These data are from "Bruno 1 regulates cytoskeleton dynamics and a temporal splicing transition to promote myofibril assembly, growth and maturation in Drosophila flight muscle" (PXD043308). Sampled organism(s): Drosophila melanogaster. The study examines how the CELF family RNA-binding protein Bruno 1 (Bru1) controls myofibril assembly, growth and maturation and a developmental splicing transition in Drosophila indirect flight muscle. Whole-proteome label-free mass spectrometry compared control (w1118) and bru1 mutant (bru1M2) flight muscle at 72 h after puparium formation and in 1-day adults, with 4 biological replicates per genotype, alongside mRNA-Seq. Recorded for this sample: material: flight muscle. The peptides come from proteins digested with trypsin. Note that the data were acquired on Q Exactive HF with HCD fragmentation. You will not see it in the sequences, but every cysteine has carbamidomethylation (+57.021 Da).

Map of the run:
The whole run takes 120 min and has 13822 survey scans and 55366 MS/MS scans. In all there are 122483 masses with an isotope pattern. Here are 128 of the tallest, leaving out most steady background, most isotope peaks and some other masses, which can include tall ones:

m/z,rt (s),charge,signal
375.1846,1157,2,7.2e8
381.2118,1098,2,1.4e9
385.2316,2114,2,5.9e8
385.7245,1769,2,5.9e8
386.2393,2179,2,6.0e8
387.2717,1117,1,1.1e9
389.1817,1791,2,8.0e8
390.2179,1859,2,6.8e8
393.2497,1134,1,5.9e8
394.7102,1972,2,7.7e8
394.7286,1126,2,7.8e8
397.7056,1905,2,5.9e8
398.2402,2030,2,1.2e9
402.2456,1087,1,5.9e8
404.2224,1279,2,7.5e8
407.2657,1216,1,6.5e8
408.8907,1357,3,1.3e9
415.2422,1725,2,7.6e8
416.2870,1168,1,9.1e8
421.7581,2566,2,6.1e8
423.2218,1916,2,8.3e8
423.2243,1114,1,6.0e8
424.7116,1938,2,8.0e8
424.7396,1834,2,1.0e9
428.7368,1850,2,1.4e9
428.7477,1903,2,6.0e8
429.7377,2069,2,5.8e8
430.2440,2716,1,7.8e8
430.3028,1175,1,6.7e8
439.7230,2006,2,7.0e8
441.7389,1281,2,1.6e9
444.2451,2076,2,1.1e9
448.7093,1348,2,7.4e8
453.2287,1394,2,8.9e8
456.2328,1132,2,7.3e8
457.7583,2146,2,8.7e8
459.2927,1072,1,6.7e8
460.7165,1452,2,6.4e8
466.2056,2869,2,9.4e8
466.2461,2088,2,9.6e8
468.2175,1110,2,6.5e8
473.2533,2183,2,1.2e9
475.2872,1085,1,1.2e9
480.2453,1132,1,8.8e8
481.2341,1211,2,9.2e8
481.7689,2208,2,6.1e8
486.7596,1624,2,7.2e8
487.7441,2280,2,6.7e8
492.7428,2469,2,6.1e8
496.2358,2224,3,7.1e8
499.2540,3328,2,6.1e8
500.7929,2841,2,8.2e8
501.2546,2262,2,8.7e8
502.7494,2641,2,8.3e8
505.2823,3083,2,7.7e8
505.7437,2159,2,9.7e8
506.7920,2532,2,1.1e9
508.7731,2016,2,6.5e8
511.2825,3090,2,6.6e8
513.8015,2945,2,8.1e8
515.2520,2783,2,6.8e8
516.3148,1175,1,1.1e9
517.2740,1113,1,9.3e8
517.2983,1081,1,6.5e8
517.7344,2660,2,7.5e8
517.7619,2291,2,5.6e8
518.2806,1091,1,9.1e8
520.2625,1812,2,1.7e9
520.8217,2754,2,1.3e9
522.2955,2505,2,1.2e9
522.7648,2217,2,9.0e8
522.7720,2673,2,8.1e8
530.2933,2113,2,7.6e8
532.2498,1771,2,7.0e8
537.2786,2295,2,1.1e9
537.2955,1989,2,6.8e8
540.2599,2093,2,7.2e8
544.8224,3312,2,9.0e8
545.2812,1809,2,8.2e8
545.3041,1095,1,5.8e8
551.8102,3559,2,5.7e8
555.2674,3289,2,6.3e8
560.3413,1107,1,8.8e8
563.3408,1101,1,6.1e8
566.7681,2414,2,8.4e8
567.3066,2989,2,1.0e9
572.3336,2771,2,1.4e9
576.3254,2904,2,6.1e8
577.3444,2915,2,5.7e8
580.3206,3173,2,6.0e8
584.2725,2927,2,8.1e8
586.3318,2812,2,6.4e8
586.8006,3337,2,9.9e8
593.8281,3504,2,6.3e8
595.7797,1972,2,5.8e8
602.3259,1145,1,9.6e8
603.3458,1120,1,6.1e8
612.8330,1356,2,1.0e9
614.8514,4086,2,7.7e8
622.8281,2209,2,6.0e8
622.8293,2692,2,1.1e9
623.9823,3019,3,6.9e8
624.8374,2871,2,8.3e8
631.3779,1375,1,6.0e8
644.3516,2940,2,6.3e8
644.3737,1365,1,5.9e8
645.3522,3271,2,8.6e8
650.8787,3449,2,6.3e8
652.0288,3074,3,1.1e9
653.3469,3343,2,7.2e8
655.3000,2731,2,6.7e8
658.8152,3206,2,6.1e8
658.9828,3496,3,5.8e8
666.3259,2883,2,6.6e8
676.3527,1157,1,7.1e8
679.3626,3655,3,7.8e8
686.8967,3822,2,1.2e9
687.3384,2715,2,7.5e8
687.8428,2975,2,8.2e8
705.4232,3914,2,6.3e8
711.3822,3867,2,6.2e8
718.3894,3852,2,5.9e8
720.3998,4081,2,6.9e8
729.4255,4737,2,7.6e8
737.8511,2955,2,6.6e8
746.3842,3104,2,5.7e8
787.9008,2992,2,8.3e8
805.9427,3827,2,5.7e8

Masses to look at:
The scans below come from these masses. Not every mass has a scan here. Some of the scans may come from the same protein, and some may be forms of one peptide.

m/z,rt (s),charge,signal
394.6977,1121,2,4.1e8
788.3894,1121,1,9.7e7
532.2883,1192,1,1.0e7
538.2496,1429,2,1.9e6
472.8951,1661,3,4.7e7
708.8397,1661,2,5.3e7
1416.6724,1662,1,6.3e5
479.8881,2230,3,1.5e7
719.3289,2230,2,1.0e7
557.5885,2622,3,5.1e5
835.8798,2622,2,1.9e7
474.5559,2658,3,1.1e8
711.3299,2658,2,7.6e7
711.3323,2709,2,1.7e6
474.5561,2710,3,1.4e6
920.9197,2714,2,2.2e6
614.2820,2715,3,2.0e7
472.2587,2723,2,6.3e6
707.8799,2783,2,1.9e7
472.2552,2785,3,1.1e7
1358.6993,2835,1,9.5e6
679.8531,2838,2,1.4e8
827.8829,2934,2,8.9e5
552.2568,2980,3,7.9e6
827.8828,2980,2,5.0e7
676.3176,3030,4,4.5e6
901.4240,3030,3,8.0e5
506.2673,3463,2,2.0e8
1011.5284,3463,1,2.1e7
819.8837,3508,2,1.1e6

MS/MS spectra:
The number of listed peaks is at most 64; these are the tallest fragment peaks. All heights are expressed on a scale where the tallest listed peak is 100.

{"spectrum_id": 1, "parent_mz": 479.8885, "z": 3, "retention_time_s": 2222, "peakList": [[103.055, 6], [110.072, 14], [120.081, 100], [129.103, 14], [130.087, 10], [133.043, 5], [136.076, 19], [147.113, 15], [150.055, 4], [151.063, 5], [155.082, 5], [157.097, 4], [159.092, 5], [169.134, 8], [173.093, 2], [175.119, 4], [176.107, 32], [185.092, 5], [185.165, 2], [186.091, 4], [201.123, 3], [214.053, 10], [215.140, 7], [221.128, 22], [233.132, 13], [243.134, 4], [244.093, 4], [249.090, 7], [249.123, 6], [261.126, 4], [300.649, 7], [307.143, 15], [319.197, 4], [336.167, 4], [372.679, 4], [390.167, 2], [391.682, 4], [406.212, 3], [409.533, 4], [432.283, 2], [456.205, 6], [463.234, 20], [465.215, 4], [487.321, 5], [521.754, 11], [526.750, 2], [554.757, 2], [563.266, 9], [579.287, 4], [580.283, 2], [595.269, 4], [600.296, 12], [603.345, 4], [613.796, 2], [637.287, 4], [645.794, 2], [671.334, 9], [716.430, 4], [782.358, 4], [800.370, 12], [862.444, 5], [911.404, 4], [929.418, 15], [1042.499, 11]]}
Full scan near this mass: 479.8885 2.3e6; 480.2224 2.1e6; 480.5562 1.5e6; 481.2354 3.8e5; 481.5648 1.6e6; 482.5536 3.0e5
Proposed peptide: FTM[Oxidation]LEEAHGVCK, probability 0.99
From: Stretchin-Mlck, isoform R (Strn-Mlck, A1ZA73)
Interpreted peaks:
120.081	Imm-F
221.128	a2
463.234	y4
307.143	y2
147.113	y1
929.418	y8
110.072	Imm-H
129.103	y1-H2O
233.132	int. M[Oxidation]L-CO
800.370	y7
600.296	y5
521.754	y9++
1042.499	y9
130.087	y1-NH3
671.334	y6
249.090	int. TM[Oxidation]
215.140	int. LE-CO
300.649	y5++
456.205	y8-H2O++
249.123	b2
133.043	Imm-C(cam)
243.134	int. LE
637.287	y11-NH3++
157.097	int. GV
465.215	y8++
261.126	int. M[Oxidation]L
911.404	y8-H2O
595.269	y10++
391.682	y7-H2O++
782.358	y7-H2O
336.167	y6++
406.212	y3
613.796	y11-CH4SO++
645.794	y11++
390.167	int. M[Oxidation]LE

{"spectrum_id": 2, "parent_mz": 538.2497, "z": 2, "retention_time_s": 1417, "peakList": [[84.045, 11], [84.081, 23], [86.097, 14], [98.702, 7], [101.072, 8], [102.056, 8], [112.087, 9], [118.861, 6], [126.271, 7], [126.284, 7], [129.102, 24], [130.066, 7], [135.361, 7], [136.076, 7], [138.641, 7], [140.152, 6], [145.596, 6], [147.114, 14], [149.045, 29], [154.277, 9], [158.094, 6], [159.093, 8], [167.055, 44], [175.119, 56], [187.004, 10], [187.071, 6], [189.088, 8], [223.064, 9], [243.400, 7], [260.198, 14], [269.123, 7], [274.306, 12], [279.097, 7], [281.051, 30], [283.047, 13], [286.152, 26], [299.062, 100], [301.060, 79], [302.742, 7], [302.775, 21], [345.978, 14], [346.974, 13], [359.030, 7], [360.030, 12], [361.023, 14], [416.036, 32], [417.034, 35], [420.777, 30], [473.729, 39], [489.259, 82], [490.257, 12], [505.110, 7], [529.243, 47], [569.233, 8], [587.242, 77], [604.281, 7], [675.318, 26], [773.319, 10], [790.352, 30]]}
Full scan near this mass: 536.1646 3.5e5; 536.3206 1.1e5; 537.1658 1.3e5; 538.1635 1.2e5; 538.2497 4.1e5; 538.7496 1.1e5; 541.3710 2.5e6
Proposed peptide: ERDADWQR, probability 0.99
From: Stretchin-Mlck, isoform R (Strn-Mlck, A1ZA73)
Interpreted peaks:
489.259	y3
587.242	b5
175.119	y1
529.243	precursor-H2O++
473.729	y7++
790.352	y6
286.152	b2
675.318	y5
84.045	Imm-E-H2O
773.319	b6
112.087	Imm-R-NH3
159.093	Imm-W
101.072	Imm-Q
569.233	b5-H2O
102.056	a1
269.123	b2-NH3
604.281	y4
158.094	y1-NH3

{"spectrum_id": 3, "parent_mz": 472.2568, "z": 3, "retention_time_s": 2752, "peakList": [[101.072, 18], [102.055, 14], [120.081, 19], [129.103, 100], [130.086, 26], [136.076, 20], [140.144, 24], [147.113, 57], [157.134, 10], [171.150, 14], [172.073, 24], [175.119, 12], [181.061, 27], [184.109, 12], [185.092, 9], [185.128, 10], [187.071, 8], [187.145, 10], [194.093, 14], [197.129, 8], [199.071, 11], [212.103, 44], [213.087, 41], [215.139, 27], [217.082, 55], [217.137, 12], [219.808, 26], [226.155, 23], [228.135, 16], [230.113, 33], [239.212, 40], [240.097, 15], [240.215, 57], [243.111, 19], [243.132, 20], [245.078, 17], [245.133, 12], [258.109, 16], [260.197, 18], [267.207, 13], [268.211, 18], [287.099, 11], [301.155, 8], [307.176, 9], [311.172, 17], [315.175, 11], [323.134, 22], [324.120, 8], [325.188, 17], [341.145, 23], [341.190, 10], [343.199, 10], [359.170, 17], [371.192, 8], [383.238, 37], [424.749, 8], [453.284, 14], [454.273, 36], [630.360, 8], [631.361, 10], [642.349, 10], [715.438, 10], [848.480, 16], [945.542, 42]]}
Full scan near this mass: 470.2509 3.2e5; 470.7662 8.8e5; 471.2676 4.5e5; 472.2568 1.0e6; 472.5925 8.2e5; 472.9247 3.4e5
Proposed peptide: DEPKPPSIQYIK, probability 0.90
From: Stretchin-Mlck, isoform R (Strn-Mlck, A1ZA73)
Interpreted peaks:
129.103	y1-H2O
147.113	y1
217.082	a2
945.542	y8
130.086	y1-NH3
136.076	Imm-Y
101.072	Imm-Q
260.197	y2
245.078	b2
102.055	Imm-E
424.749	y7++
324.120	b3-H2O

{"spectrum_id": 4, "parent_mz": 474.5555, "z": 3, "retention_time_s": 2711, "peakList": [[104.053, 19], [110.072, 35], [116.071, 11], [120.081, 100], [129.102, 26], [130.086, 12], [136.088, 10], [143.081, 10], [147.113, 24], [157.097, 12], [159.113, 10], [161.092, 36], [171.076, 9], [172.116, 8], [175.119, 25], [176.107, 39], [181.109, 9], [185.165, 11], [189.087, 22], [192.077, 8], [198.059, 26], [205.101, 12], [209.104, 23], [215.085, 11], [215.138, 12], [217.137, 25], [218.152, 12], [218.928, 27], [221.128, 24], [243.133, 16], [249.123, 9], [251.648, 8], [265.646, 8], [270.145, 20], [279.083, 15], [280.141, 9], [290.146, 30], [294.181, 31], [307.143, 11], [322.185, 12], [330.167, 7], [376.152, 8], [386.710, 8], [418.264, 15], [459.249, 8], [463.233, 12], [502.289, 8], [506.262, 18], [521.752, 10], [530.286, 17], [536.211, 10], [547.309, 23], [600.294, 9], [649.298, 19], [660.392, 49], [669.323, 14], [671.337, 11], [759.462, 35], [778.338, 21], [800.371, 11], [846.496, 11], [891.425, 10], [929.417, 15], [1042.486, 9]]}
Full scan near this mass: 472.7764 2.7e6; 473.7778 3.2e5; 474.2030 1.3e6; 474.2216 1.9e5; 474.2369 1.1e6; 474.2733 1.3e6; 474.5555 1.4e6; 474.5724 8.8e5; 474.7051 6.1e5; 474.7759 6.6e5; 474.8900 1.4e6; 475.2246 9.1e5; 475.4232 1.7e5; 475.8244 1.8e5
Relative to scan 1, this peptide measures about 16.00 Da lighter. The peaks in common include that scan's y2, y4, y5, y6, y7, y8, y9 and y9++.
Proposed peptide: FTMLEEAHGVCK, probability 0.99
From: Stretchin-Mlck, isoform R (Strn-Mlck, A1ZA73)
Interpreted peaks:
120.081	Imm-F
110.072	Imm-H
129.102	y1-H2O
221.128	a2
147.113	y1
104.053	Imm-M
929.417	y8
130.086	y1-NH3
463.233	y4
800.371	y7
307.143	y2
671.337	y6
521.752	y9++
249.123	b2
1042.486	y9
600.294	y5
Likely interfering peptide: TSVLESIAK [z=2] - b2 189.087, y2 218.152, y4 418.264, y5 547.309, y6 660.392, y7 759.462, y8 846.496

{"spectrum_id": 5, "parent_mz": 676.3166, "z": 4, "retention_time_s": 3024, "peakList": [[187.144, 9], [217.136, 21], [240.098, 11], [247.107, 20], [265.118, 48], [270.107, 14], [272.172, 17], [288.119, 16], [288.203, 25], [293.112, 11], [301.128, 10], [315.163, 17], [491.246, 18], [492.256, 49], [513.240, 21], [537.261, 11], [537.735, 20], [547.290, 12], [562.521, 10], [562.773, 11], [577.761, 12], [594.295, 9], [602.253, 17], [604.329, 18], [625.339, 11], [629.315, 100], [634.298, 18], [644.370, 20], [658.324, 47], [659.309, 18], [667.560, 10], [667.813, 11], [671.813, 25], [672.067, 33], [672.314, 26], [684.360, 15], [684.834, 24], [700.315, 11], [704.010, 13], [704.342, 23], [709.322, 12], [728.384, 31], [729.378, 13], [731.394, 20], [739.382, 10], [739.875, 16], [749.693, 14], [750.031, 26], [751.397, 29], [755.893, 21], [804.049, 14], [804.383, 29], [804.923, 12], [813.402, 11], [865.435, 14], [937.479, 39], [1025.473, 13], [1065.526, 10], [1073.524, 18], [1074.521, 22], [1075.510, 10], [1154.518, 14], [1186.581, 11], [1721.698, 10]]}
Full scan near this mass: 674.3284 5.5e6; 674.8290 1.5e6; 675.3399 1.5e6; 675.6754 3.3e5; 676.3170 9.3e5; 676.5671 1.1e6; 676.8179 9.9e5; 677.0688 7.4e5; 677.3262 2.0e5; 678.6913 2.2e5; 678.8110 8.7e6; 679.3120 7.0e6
Proposed peptide: EYYHLRDDELTIECHVHGYPR, probability 0.99
From: Stretchin-Mlck, isoform R (Strn-Mlck, A1ZA73)
Interpreted peaks:
629.315	y5
492.256	y4
265.118	a2
672.067	precursor-H2O++++ isotope
728.384	y6
804.383	y19+++ isotope
672.314	precursor-H2O++++ 2nd isotope
750.031	y18+++ isotope
671.813	precursor-H2O++++
684.834	y11++
704.342	y17+++ isotope
513.240	y8++
537.735	b8-H2O++
634.298	y10++
315.163	y5++
272.172	y2
602.253	b9-H2O++
288.119	b4-H2O++
749.693	y18+++
1154.518	y9
804.049	y19+++
865.435	y7
704.010	y17+++
1025.473	y8
577.761	y9++
709.322	b11-H2O++
562.773	y18++++ isotope
293.112	b2
301.128	int. YH
562.521	y18++++

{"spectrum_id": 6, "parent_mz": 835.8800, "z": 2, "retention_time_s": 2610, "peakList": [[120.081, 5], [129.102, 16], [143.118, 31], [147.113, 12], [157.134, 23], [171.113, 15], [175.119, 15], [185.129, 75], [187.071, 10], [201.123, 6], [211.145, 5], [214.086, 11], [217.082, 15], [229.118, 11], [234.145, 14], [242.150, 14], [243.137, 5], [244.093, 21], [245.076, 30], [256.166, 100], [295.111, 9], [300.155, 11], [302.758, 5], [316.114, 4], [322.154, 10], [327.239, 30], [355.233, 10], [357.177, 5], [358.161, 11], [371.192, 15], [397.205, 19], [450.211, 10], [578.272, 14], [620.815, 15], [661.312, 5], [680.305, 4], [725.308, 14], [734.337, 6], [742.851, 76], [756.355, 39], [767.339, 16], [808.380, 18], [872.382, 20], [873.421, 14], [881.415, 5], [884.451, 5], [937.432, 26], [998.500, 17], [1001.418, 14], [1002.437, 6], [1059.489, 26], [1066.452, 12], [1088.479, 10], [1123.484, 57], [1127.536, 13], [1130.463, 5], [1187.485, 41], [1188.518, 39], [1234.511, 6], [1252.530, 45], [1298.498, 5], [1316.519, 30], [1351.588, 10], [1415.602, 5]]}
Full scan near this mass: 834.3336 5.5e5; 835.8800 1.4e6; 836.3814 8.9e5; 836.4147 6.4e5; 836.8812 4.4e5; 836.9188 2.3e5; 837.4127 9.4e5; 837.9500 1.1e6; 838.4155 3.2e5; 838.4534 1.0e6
Proposed peptide: IAAVEGEEFM[Oxidation]QQM[Oxidation]R, probability 0.99
From: Stretchin-Mlck, isoform R (Strn-Mlck, A1ZA73)
Interpreted peaks:
256.166	b3
185.129	b2
1123.484	y9-CH4SO
1252.530	y10-CH4SO
1187.485	y9
327.239	a4
1316.519	y10
157.134	a2
872.382	y6
808.380	y6-CH4SO
371.192	int. AAVE
175.119	y1
578.272	y4
1001.418	y7
242.150	int. AAV
725.308	y5
300.155	int. AVE
355.233	b4
450.211	y3
1351.588	y11-CH4SO
322.154	y2
357.177	int. AVEG
1130.463	y8
1415.602	y11
661.312	y5-CH4SO
120.081	Imm-F
316.114	int. EGE

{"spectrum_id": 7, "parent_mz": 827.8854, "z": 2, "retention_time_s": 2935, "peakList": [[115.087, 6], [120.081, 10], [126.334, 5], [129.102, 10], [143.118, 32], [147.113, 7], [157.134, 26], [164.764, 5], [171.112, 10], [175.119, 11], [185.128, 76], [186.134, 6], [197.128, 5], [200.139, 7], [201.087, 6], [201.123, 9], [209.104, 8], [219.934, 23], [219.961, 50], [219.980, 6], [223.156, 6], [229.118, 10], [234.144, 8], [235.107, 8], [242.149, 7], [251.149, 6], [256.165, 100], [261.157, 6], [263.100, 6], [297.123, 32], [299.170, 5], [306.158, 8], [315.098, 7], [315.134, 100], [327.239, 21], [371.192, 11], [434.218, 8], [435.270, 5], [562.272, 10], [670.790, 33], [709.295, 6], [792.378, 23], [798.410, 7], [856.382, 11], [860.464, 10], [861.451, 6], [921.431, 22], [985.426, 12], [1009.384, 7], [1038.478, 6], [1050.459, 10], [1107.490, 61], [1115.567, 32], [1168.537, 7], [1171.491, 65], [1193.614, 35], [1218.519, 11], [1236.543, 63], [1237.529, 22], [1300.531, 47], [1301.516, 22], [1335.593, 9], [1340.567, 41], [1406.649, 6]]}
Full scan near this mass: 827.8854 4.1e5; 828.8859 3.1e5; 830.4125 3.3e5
Compared with scan 6, this peptide measures about 15.99 Da lighter. Shared peaks include that scan's b2, b3 and y1. Shifted by that mass: that scan's y2 to 306.158, y3 to 434.218, y4 to 562.272, y6 to 856.382, y7 to 985.426.
Proposed peptide: IAAVEGEEFM[Oxidation]QQMR, probability 0.99
From: Stretchin-Mlck, isoform R (Strn-Mlck, A1ZA73)
Interpreted peaks:
256.165	b3
185.128	b2
1171.491	y9
1107.490	y9-CH4SO
1300.531	y10
157.134	a2
792.378	y6-CH4SO
985.426	y7
856.382	y6
175.119	y1
371.192	int. AAVE
120.081	Imm-F
562.272	y4
1335.593	y11-CH4SO
434.218	y3
306.158	y2
242.149	int. AAV
186.134	b2 isotope

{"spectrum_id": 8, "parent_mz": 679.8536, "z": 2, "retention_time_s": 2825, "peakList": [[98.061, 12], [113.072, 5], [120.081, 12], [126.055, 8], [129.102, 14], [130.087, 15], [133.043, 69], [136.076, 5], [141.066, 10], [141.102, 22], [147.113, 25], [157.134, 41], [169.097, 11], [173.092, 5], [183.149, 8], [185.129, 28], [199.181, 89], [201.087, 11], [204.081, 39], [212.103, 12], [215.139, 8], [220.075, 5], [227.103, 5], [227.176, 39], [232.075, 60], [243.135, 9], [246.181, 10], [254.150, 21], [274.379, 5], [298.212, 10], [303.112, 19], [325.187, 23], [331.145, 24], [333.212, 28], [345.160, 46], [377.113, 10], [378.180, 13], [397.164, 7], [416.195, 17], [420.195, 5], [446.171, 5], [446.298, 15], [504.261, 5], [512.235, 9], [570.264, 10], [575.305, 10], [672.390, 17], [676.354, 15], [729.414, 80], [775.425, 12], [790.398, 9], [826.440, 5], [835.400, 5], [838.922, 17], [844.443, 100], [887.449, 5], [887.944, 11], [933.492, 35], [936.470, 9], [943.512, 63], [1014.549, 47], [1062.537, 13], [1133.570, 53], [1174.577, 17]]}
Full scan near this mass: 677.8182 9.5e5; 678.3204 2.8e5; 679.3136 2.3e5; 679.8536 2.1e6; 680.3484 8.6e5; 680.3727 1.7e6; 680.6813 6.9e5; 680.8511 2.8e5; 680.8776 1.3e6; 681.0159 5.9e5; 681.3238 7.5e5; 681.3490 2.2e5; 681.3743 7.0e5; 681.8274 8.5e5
Proposed peptide: LACAVDGPELSVK, probability 0.99
From: Stretchin-Mlck, isoform R (Strn-Mlck, A1ZA73)
Interpreted peaks:
844.443	y8
729.414	y7
133.043	Imm-C(cam)
943.512	y9
232.075	int. AC
1014.549	y10
345.160	b3
157.134	a2
204.081	int. AC-CO
185.129	b2
333.212	y3
147.113	y1
331.145	int. CAV
303.112	int. ACA
1174.577	y11
672.390	y6
416.195	b4
446.298	y4
130.087	y1-NH3
129.102	y1-H2O
246.181	y2
243.135	int. EL
215.139	int. EL-CO
446.171	int. CAVD
227.103	int. PE
Likely interfering peptide: LIAEGTVTAEEVK [z=2] - b2 227.176, b3 298.212, y5 575.305, y6 676.354, y7 775.425, y9 933.492, y10 1062.537, y11 1133.570

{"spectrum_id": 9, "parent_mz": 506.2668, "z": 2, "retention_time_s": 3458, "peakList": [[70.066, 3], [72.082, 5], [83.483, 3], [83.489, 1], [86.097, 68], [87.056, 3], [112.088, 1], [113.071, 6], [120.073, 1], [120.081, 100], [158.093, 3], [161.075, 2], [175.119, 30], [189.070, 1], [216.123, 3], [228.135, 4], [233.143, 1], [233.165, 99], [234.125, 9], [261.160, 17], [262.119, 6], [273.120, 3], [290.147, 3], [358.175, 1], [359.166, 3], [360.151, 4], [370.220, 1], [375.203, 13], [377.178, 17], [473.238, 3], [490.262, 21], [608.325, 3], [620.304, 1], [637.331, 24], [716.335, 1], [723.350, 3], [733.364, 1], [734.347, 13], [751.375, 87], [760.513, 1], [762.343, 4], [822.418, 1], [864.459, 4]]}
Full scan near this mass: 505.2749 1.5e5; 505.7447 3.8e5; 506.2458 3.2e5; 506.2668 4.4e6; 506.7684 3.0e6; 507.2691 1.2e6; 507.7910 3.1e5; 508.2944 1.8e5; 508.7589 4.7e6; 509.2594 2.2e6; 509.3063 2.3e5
Proposed peptide: FINFLSDR, probability 0.99
From: Stretchin-Mlck, isoform R (Strn-Mlck, A1ZA73)
Interpreted peaks:
120.081	Imm-F
233.165	a2
751.375	y6
86.097	Imm-L/I
175.119	y1
637.331	y5
490.262	y4
377.178	y3
261.160	b2
734.347	y6-NH3
375.203	b3
234.125	int. NF-CO
262.119	int. NF
360.151	y3-NH3
864.459	y7
228.135	int. IN
359.166	y3-H2O
290.147	y2
273.120	y2-NH3
158.093	y1-NH3
87.056	Imm-N
473.238	y4-NH3
733.364	y6-H2O
358.175	b3-NH3
112.088	Imm-R-NH3
620.304	y5-NH3

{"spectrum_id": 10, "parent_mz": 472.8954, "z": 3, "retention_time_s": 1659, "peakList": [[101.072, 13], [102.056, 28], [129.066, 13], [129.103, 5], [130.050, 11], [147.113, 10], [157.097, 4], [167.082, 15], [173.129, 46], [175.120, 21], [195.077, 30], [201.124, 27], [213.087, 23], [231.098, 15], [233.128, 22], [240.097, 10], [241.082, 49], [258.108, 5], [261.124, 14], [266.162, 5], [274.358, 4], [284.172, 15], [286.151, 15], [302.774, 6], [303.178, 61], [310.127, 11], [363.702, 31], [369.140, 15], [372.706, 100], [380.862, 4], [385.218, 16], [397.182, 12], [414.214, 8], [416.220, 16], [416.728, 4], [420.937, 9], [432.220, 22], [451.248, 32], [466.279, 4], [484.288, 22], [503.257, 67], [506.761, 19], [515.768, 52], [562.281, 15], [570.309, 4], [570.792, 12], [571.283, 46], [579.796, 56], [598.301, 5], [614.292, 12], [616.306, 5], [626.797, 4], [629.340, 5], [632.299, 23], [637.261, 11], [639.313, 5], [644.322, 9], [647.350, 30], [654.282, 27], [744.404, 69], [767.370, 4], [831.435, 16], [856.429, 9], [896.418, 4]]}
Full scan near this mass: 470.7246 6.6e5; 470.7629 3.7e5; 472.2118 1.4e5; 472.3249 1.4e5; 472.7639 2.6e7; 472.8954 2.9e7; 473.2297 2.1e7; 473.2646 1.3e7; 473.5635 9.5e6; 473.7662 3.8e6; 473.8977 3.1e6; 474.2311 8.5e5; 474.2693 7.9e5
Proposed peptide: EEQERLEAEQR, probability 0.99
From: Stretchin-Mlck, isoform R (Strn-Mlck, A1ZA73)
Interpreted peaks:
503.257	y4
303.178	y2
579.796	y9++
515.768	y8++
241.082	b2-H2O
571.283	y9-NH3++
451.248	y7++
102.056	a1
654.282	b5-H2O
632.299	y5
432.220	y3
175.120	y1
506.761	y8-H2O++
286.151	y2-NH3
231.098	a2
369.140	b3-H2O
101.072	Imm-Q
570.792	y9-H2O++
614.292	y5-H2O
240.097	int. EQ-H2O
644.322	y10++
414.214	y3-H2O
258.108	int. EQ
896.418	b7-H2O
767.370	b6-H2O
Likely interfering peptide: ISPYVTHK [z=2] - y1 147.113, b2 201.124, y2 284.172, y3 385.218, y4 484.288, y5 647.350, y6 744.404, y7 831.435

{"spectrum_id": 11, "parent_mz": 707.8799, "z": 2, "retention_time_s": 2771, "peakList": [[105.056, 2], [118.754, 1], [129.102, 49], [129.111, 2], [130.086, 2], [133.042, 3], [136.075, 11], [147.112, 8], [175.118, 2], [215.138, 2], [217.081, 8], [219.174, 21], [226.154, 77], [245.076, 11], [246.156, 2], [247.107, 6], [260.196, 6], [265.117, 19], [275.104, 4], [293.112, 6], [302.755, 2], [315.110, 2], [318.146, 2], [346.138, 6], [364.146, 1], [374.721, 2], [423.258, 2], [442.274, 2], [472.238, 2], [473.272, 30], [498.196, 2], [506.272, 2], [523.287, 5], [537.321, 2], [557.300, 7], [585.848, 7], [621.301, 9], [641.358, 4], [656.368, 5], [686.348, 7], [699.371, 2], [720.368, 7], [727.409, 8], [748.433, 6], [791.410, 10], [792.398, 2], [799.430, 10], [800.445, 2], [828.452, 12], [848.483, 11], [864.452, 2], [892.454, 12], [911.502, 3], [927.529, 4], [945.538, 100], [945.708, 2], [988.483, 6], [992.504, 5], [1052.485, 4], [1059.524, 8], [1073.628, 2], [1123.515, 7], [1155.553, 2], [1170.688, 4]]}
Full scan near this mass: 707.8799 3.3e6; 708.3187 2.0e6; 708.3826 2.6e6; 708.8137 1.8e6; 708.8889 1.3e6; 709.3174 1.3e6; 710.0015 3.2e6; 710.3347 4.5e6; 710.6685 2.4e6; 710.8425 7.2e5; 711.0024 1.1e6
Same neutral mass as scan 3, at another charge and at about the same time. The peaks in common include scan 3's b2, y1, y2 and y8.
Proposed peptide: DEPKPPSIQYIK, probability 0.99
From: Stretchin-Mlck, isoform R (Strn-Mlck, A1ZA73)
Interpreted peaks:
945.538	y8
129.102	y1-H2O
473.272	y8++
245.076	b2
848.483	y7
136.075	Imm-Y
147.112	y1
217.081	a2
585.848	y10++
686.348	int. PPSIQY
260.196	y2
523.287	int. PPSIQ
992.504	b9
1170.688	y10
641.358	y11-H2O++
927.529	y8-H2O
130.086	y1-NH3
423.258	y3
1073.628	y9
537.321	y9++
1155.553	b10
699.371	precursor-NH3++
864.452	b8
Likely interfering peptide: EYACTAVDM[Oxidation]IAR [z=2] - y1 175.118, y2 246.156, b2 293.112, b3 364.146, y4 506.272, y5 621.301, y6 720.368, y7 791.410, y8 892.454, y9 1052.485, y10 1123.515

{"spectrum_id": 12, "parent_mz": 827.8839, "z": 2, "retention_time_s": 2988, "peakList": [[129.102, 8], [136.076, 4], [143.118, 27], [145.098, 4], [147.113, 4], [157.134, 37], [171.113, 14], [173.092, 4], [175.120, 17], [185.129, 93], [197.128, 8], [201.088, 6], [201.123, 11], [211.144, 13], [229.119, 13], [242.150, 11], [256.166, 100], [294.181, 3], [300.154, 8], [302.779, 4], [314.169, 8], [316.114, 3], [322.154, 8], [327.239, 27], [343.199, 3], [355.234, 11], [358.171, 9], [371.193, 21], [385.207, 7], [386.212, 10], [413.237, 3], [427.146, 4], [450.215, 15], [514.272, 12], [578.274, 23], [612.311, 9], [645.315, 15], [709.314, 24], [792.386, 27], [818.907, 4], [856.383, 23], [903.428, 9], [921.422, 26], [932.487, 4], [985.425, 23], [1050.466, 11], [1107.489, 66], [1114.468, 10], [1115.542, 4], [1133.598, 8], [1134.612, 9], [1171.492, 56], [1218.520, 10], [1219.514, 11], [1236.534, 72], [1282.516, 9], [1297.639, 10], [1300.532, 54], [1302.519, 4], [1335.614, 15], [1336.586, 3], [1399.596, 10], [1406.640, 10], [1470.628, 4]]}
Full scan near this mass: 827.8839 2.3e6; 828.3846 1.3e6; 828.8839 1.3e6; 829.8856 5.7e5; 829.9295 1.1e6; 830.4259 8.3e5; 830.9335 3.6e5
The same precursor as scan 7. A modification may sit on another residue here, which would move the fragments between the two sites. The peaks in common include scan 7's b2, b3, y1, y6, y7, y9 and y10.
Proposed peptide: IAAVEGEEFMQQM[Oxidation]R, probability 0.99
From: Stretchin-Mlck, isoform R (Strn-Mlck, A1ZA73)
Interpreted peaks:
256.166	b3
185.129	b2
1236.534	y10-CH4SO
1107.489	y9-CH4SO
1171.492	y9
1300.532	y10
157.134	a2
143.118	int. AV-CO
327.239	a4
792.386	y6-CH4SO
921.422	y7-CH4SO
709.314	y5
856.383	y6
578.274	y4
985.425	y7
371.193	int. AAVE
175.120	y1
645.315	y5-CH4SO
450.215	y3
171.113	int. AV
229.119	int. VE
514.272	y4-CH4SO
242.150	int. AAV
1050.466	y8-CH4SO
355.234	b4
201.123	int. VE-CO
1114.468	y8
1406.640	y12-CH4SO
1399.596	y11
1282.516	y10-H2O
322.154	y2
300.154	int. AVE
1470.628	y12
316.114	int. EGE

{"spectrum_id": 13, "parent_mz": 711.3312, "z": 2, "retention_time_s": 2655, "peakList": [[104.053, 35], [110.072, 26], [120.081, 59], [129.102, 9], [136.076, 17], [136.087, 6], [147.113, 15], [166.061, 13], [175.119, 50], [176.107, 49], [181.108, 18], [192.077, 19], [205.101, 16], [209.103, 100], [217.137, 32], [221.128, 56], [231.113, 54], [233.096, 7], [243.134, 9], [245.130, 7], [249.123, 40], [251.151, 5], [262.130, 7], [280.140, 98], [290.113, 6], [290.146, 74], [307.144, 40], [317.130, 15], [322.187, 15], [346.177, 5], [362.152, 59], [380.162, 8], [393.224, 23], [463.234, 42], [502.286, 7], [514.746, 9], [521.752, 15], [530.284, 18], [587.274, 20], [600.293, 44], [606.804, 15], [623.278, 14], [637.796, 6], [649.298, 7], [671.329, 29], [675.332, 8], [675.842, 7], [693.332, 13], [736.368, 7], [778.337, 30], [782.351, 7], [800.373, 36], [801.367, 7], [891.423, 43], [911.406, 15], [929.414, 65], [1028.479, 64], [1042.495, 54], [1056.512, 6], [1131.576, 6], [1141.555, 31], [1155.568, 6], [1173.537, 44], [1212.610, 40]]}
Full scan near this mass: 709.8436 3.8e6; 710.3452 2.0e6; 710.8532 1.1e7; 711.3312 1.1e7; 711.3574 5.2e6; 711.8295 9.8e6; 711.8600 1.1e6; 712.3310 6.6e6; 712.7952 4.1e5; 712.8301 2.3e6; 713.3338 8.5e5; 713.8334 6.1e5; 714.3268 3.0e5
Same neutral mass as scan 4, in a different charge state. Recurring here: scan 4's y2, y4, y5, y6, y7, y8, y9 and y9++.
Proposed peptide: FTMLEEAHGVCK, probability 0.99
From: Stretchin-Mlck, isoform R (Strn-Mlck, A1ZA73)
Interpreted peaks:
209.103	int. AH
929.414	y8
120.081	Imm-F
362.152	b3-H2O
221.128	a2
231.113	b2-H2O
1042.495	y9
1173.537	y10
600.293	y5
463.234	y4
249.123	b2
307.144	y2
800.373	y7
104.053	Imm-M
217.137	int. ML-CO
671.329	y6
110.072	Imm-H
587.274	y10++
181.108	int. AH-CO
205.101	int. TM-CO
521.752	y9++
911.406	y8-H2O
147.113	y1
317.130	int. GVC
129.102	y1-H2O
243.134	int. LE
380.162	b3
245.130	int. ML
233.096	int. TM
637.796	y11++
346.177	int. TML

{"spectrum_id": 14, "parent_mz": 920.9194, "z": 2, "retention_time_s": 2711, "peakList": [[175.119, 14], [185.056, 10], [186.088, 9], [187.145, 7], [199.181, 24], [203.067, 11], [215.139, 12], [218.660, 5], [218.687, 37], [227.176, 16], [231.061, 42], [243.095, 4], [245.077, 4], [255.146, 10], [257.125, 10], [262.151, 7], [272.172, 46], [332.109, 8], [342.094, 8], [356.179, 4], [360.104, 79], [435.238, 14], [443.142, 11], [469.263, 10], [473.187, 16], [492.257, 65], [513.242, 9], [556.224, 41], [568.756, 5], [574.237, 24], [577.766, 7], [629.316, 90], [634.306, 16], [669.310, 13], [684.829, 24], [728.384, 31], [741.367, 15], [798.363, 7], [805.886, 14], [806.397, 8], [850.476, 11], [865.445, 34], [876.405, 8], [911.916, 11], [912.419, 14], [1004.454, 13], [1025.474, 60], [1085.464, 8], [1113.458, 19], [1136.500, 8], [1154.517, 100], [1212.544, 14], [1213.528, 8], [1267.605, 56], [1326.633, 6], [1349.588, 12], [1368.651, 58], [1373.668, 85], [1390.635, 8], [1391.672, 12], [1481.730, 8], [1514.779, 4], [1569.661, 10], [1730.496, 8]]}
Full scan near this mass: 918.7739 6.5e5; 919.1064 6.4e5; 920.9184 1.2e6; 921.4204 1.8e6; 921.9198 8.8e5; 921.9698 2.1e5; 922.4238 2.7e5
Relative to scan 5, this peptide measures about 861.41 Da lighter. Shared peaks include that scan's y6, y7, y8, y8++, y9, y9++, y10++ and y11++.
Proposed peptide: DDELTIECHVHGYPR, probability 0.99
From: Stretchin-Mlck, isoform R (Strn-Mlck, A1ZA73)
Interpreted peaks:
1154.517	y9
629.316	y5
360.104	b3
492.257	y4
1025.474	y8
1368.651	y11
1267.605	y10
272.172	y2
231.061	b2
556.224	b5-H2O
865.445	y7
728.384	y6
684.829	y11++
574.237	b5
1113.458	b9
473.187	b4
634.306	y10++
741.367	y12++
435.238	y3
175.119	y1
805.886	y13++
912.419	precursor-H2O++ isotope
669.310	b6-H2O
215.139	int. LT
1349.588	b11
203.067	a2
911.916	precursor-H2O++
255.146	y2-NH3
1569.661	b13
513.242	y8++
1085.464	a9
1136.500	y9-H2O
342.094	b3-H2O
1481.730	y12
332.109	a3
187.145	int. LT-CO
577.766	y9++
798.363	b7-H2O
568.756	y9-H2O++
245.077	int. DE

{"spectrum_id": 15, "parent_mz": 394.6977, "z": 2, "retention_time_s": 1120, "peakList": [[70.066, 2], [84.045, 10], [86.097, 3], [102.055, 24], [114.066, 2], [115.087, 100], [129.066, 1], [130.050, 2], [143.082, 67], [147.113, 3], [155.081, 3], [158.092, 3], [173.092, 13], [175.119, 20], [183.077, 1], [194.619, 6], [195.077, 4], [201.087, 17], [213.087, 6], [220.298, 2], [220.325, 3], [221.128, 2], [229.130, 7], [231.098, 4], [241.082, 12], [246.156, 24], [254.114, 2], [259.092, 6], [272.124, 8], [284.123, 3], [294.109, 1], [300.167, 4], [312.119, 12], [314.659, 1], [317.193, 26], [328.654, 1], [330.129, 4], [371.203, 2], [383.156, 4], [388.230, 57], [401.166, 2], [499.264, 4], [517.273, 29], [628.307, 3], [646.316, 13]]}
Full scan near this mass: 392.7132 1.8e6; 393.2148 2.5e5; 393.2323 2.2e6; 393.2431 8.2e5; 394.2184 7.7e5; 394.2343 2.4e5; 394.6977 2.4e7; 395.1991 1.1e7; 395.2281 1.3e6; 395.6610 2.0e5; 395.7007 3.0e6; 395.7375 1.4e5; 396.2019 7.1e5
Proposed peptide: AAEEAAAR, probability 0.99
From: Stretchin-Mlck, isoform R (Strn-Mlck, A1ZA73)
Interpreted peaks:
115.087	a2
143.082	b2
388.230	y4
517.273	y5
317.193	y3
102.055	Imm-E
246.156	y2
175.119	y1
201.087	int. AE
646.316	y6
173.092	int. AE-CO
312.119	int. AEE-H2O
241.082	int. EE-H2O
84.045	Imm-E-H2O
272.124	b3
229.130	y2-NH3
259.092	int. EE
194.619	y4++
383.156	b4-H2O
499.264	y5-H2O
330.129	int. AEE
231.098	int. EE-CO
300.167	y3-NH3
628.307	y6-H2O
158.092	y1-NH3
401.166	b4
254.114	b3-H2O
371.203	y4-NH3
183.077	int. AE-H2O
314.659	y6-H2O++

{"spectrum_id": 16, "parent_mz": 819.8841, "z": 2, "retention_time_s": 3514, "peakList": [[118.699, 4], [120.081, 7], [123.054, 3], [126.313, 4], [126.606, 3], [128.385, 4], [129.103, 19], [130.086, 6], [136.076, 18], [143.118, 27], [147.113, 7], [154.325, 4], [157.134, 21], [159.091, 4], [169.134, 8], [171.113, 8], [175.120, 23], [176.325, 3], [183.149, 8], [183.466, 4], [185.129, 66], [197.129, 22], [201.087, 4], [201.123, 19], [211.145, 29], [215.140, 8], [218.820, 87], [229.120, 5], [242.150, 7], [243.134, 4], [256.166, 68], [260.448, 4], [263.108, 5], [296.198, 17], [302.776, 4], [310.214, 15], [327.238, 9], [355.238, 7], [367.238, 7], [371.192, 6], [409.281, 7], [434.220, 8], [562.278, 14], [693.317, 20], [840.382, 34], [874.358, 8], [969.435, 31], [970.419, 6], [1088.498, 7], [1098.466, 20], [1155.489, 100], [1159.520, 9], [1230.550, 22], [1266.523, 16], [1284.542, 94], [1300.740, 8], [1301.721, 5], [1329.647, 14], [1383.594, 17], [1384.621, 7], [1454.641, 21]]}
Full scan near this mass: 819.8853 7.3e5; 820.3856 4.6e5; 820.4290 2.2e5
Against scan 12, this peptide measures about 16.00 Da lighter. The peaks in common include that scan's b2, b3, b4 and y1. Moved by the same mass: that scan's y3 to 434.220, y4 to 562.278, y5 to 693.317, y6 to 840.382, y7 to 969.435.
Proposed peptide: IAAVEGEEFMQQMR, probability 0.99
From: Stretchin-Mlck, isoform R (Strn-Mlck, A1ZA73)
Interpreted peaks:
1155.489	y9
1284.542	y10
256.166	b3
185.129	b2
840.382	y6
969.435	y7
143.118	int. AV-CO
175.120	y1
1454.641	y12
157.134	a2
1098.466	y8
693.317	y5
201.123	int. VE-CO
1383.594	y11
1266.523	y10-H2O
562.278	y4
327.238	a4
434.220	y3
171.113	int. AV
242.150	int. AAV
355.238	b4
120.081	Imm-F
371.192	int. AAVE
229.120	int. VE

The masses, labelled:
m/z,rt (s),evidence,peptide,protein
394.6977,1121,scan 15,AAEEAAAR,Strn-Mlck
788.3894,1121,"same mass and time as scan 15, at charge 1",AAEEAAAR,Strn-Mlck
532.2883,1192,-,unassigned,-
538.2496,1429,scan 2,ERDADWQR,Strn-Mlck
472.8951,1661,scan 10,EEQERLEAEQR,Strn-Mlck
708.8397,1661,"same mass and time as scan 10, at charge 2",EEQERLEAEQR,Strn-Mlck
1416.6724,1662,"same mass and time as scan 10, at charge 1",EEQERLEAEQR,Strn-Mlck
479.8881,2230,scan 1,FTM[Oxidation]LEEAHGVCK,Strn-Mlck
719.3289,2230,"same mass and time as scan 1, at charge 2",FTM[Oxidation]LEEAHGVCK,Strn-Mlck
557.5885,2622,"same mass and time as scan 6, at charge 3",IAAVEGEEFM[Oxidation]QQM[Oxidation]R,Strn-Mlck
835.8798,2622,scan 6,IAAVEGEEFM[Oxidation]QQM[Oxidation]R,Strn-Mlck
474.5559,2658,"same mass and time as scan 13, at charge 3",FTMLEEAHGVCK,Strn-Mlck
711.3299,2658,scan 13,FTMLEEAHGVCK,Strn-Mlck
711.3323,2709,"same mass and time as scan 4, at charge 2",FTMLEEAHGVCK,Strn-Mlck
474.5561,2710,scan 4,FTMLEEAHGVCK,Strn-Mlck
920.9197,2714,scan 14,DDELTIECHVHGYPR,Strn-Mlck
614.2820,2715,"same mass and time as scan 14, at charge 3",DDELTIECHVHGYPR,Strn-Mlck
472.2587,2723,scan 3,DEPKPPSIQYIK,Strn-Mlck
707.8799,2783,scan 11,DEPKPPSIQYIK,Strn-Mlck
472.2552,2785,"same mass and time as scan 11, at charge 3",DEPKPPSIQYIK,Strn-Mlck
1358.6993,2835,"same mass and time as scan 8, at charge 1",LACAVDGPELSVK,Strn-Mlck
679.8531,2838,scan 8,LACAVDGPELSVK,Strn-Mlck
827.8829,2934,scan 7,IAAVEGEEFM[Oxidation]QQMR,Strn-Mlck
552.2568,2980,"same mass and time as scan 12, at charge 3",IAAVEGEEFMQQM[Oxidation]R,Strn-Mlck
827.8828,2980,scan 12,IAAVEGEEFMQQM[Oxidation]R,Strn-Mlck
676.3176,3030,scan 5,EYYHLRDDELTIECHVHGYPR,Strn-Mlck
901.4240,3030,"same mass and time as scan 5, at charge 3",EYYHLRDDELTIECHVHGYPR,Strn-Mlck
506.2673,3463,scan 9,FINFLSDR,Strn-Mlck
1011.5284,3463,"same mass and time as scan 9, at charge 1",FINFLSDR,Strn-Mlck
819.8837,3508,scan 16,IAAVEGEEFMQQMR,Strn-Mlck

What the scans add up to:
- Scans 1, 2, 3, 4, 5, 6, 7, 8, 9, 10, 11, 12, 13, 14, 15 and 16: 10 peptides of Stretchin-Mlck, isoform R (Strn-Mlck, A1ZA73). These scans cover residues 293-300, 320-330, 416-429, 441-448, 458-465, 475-487, 550-582 and 600-611 of its 1918 residues.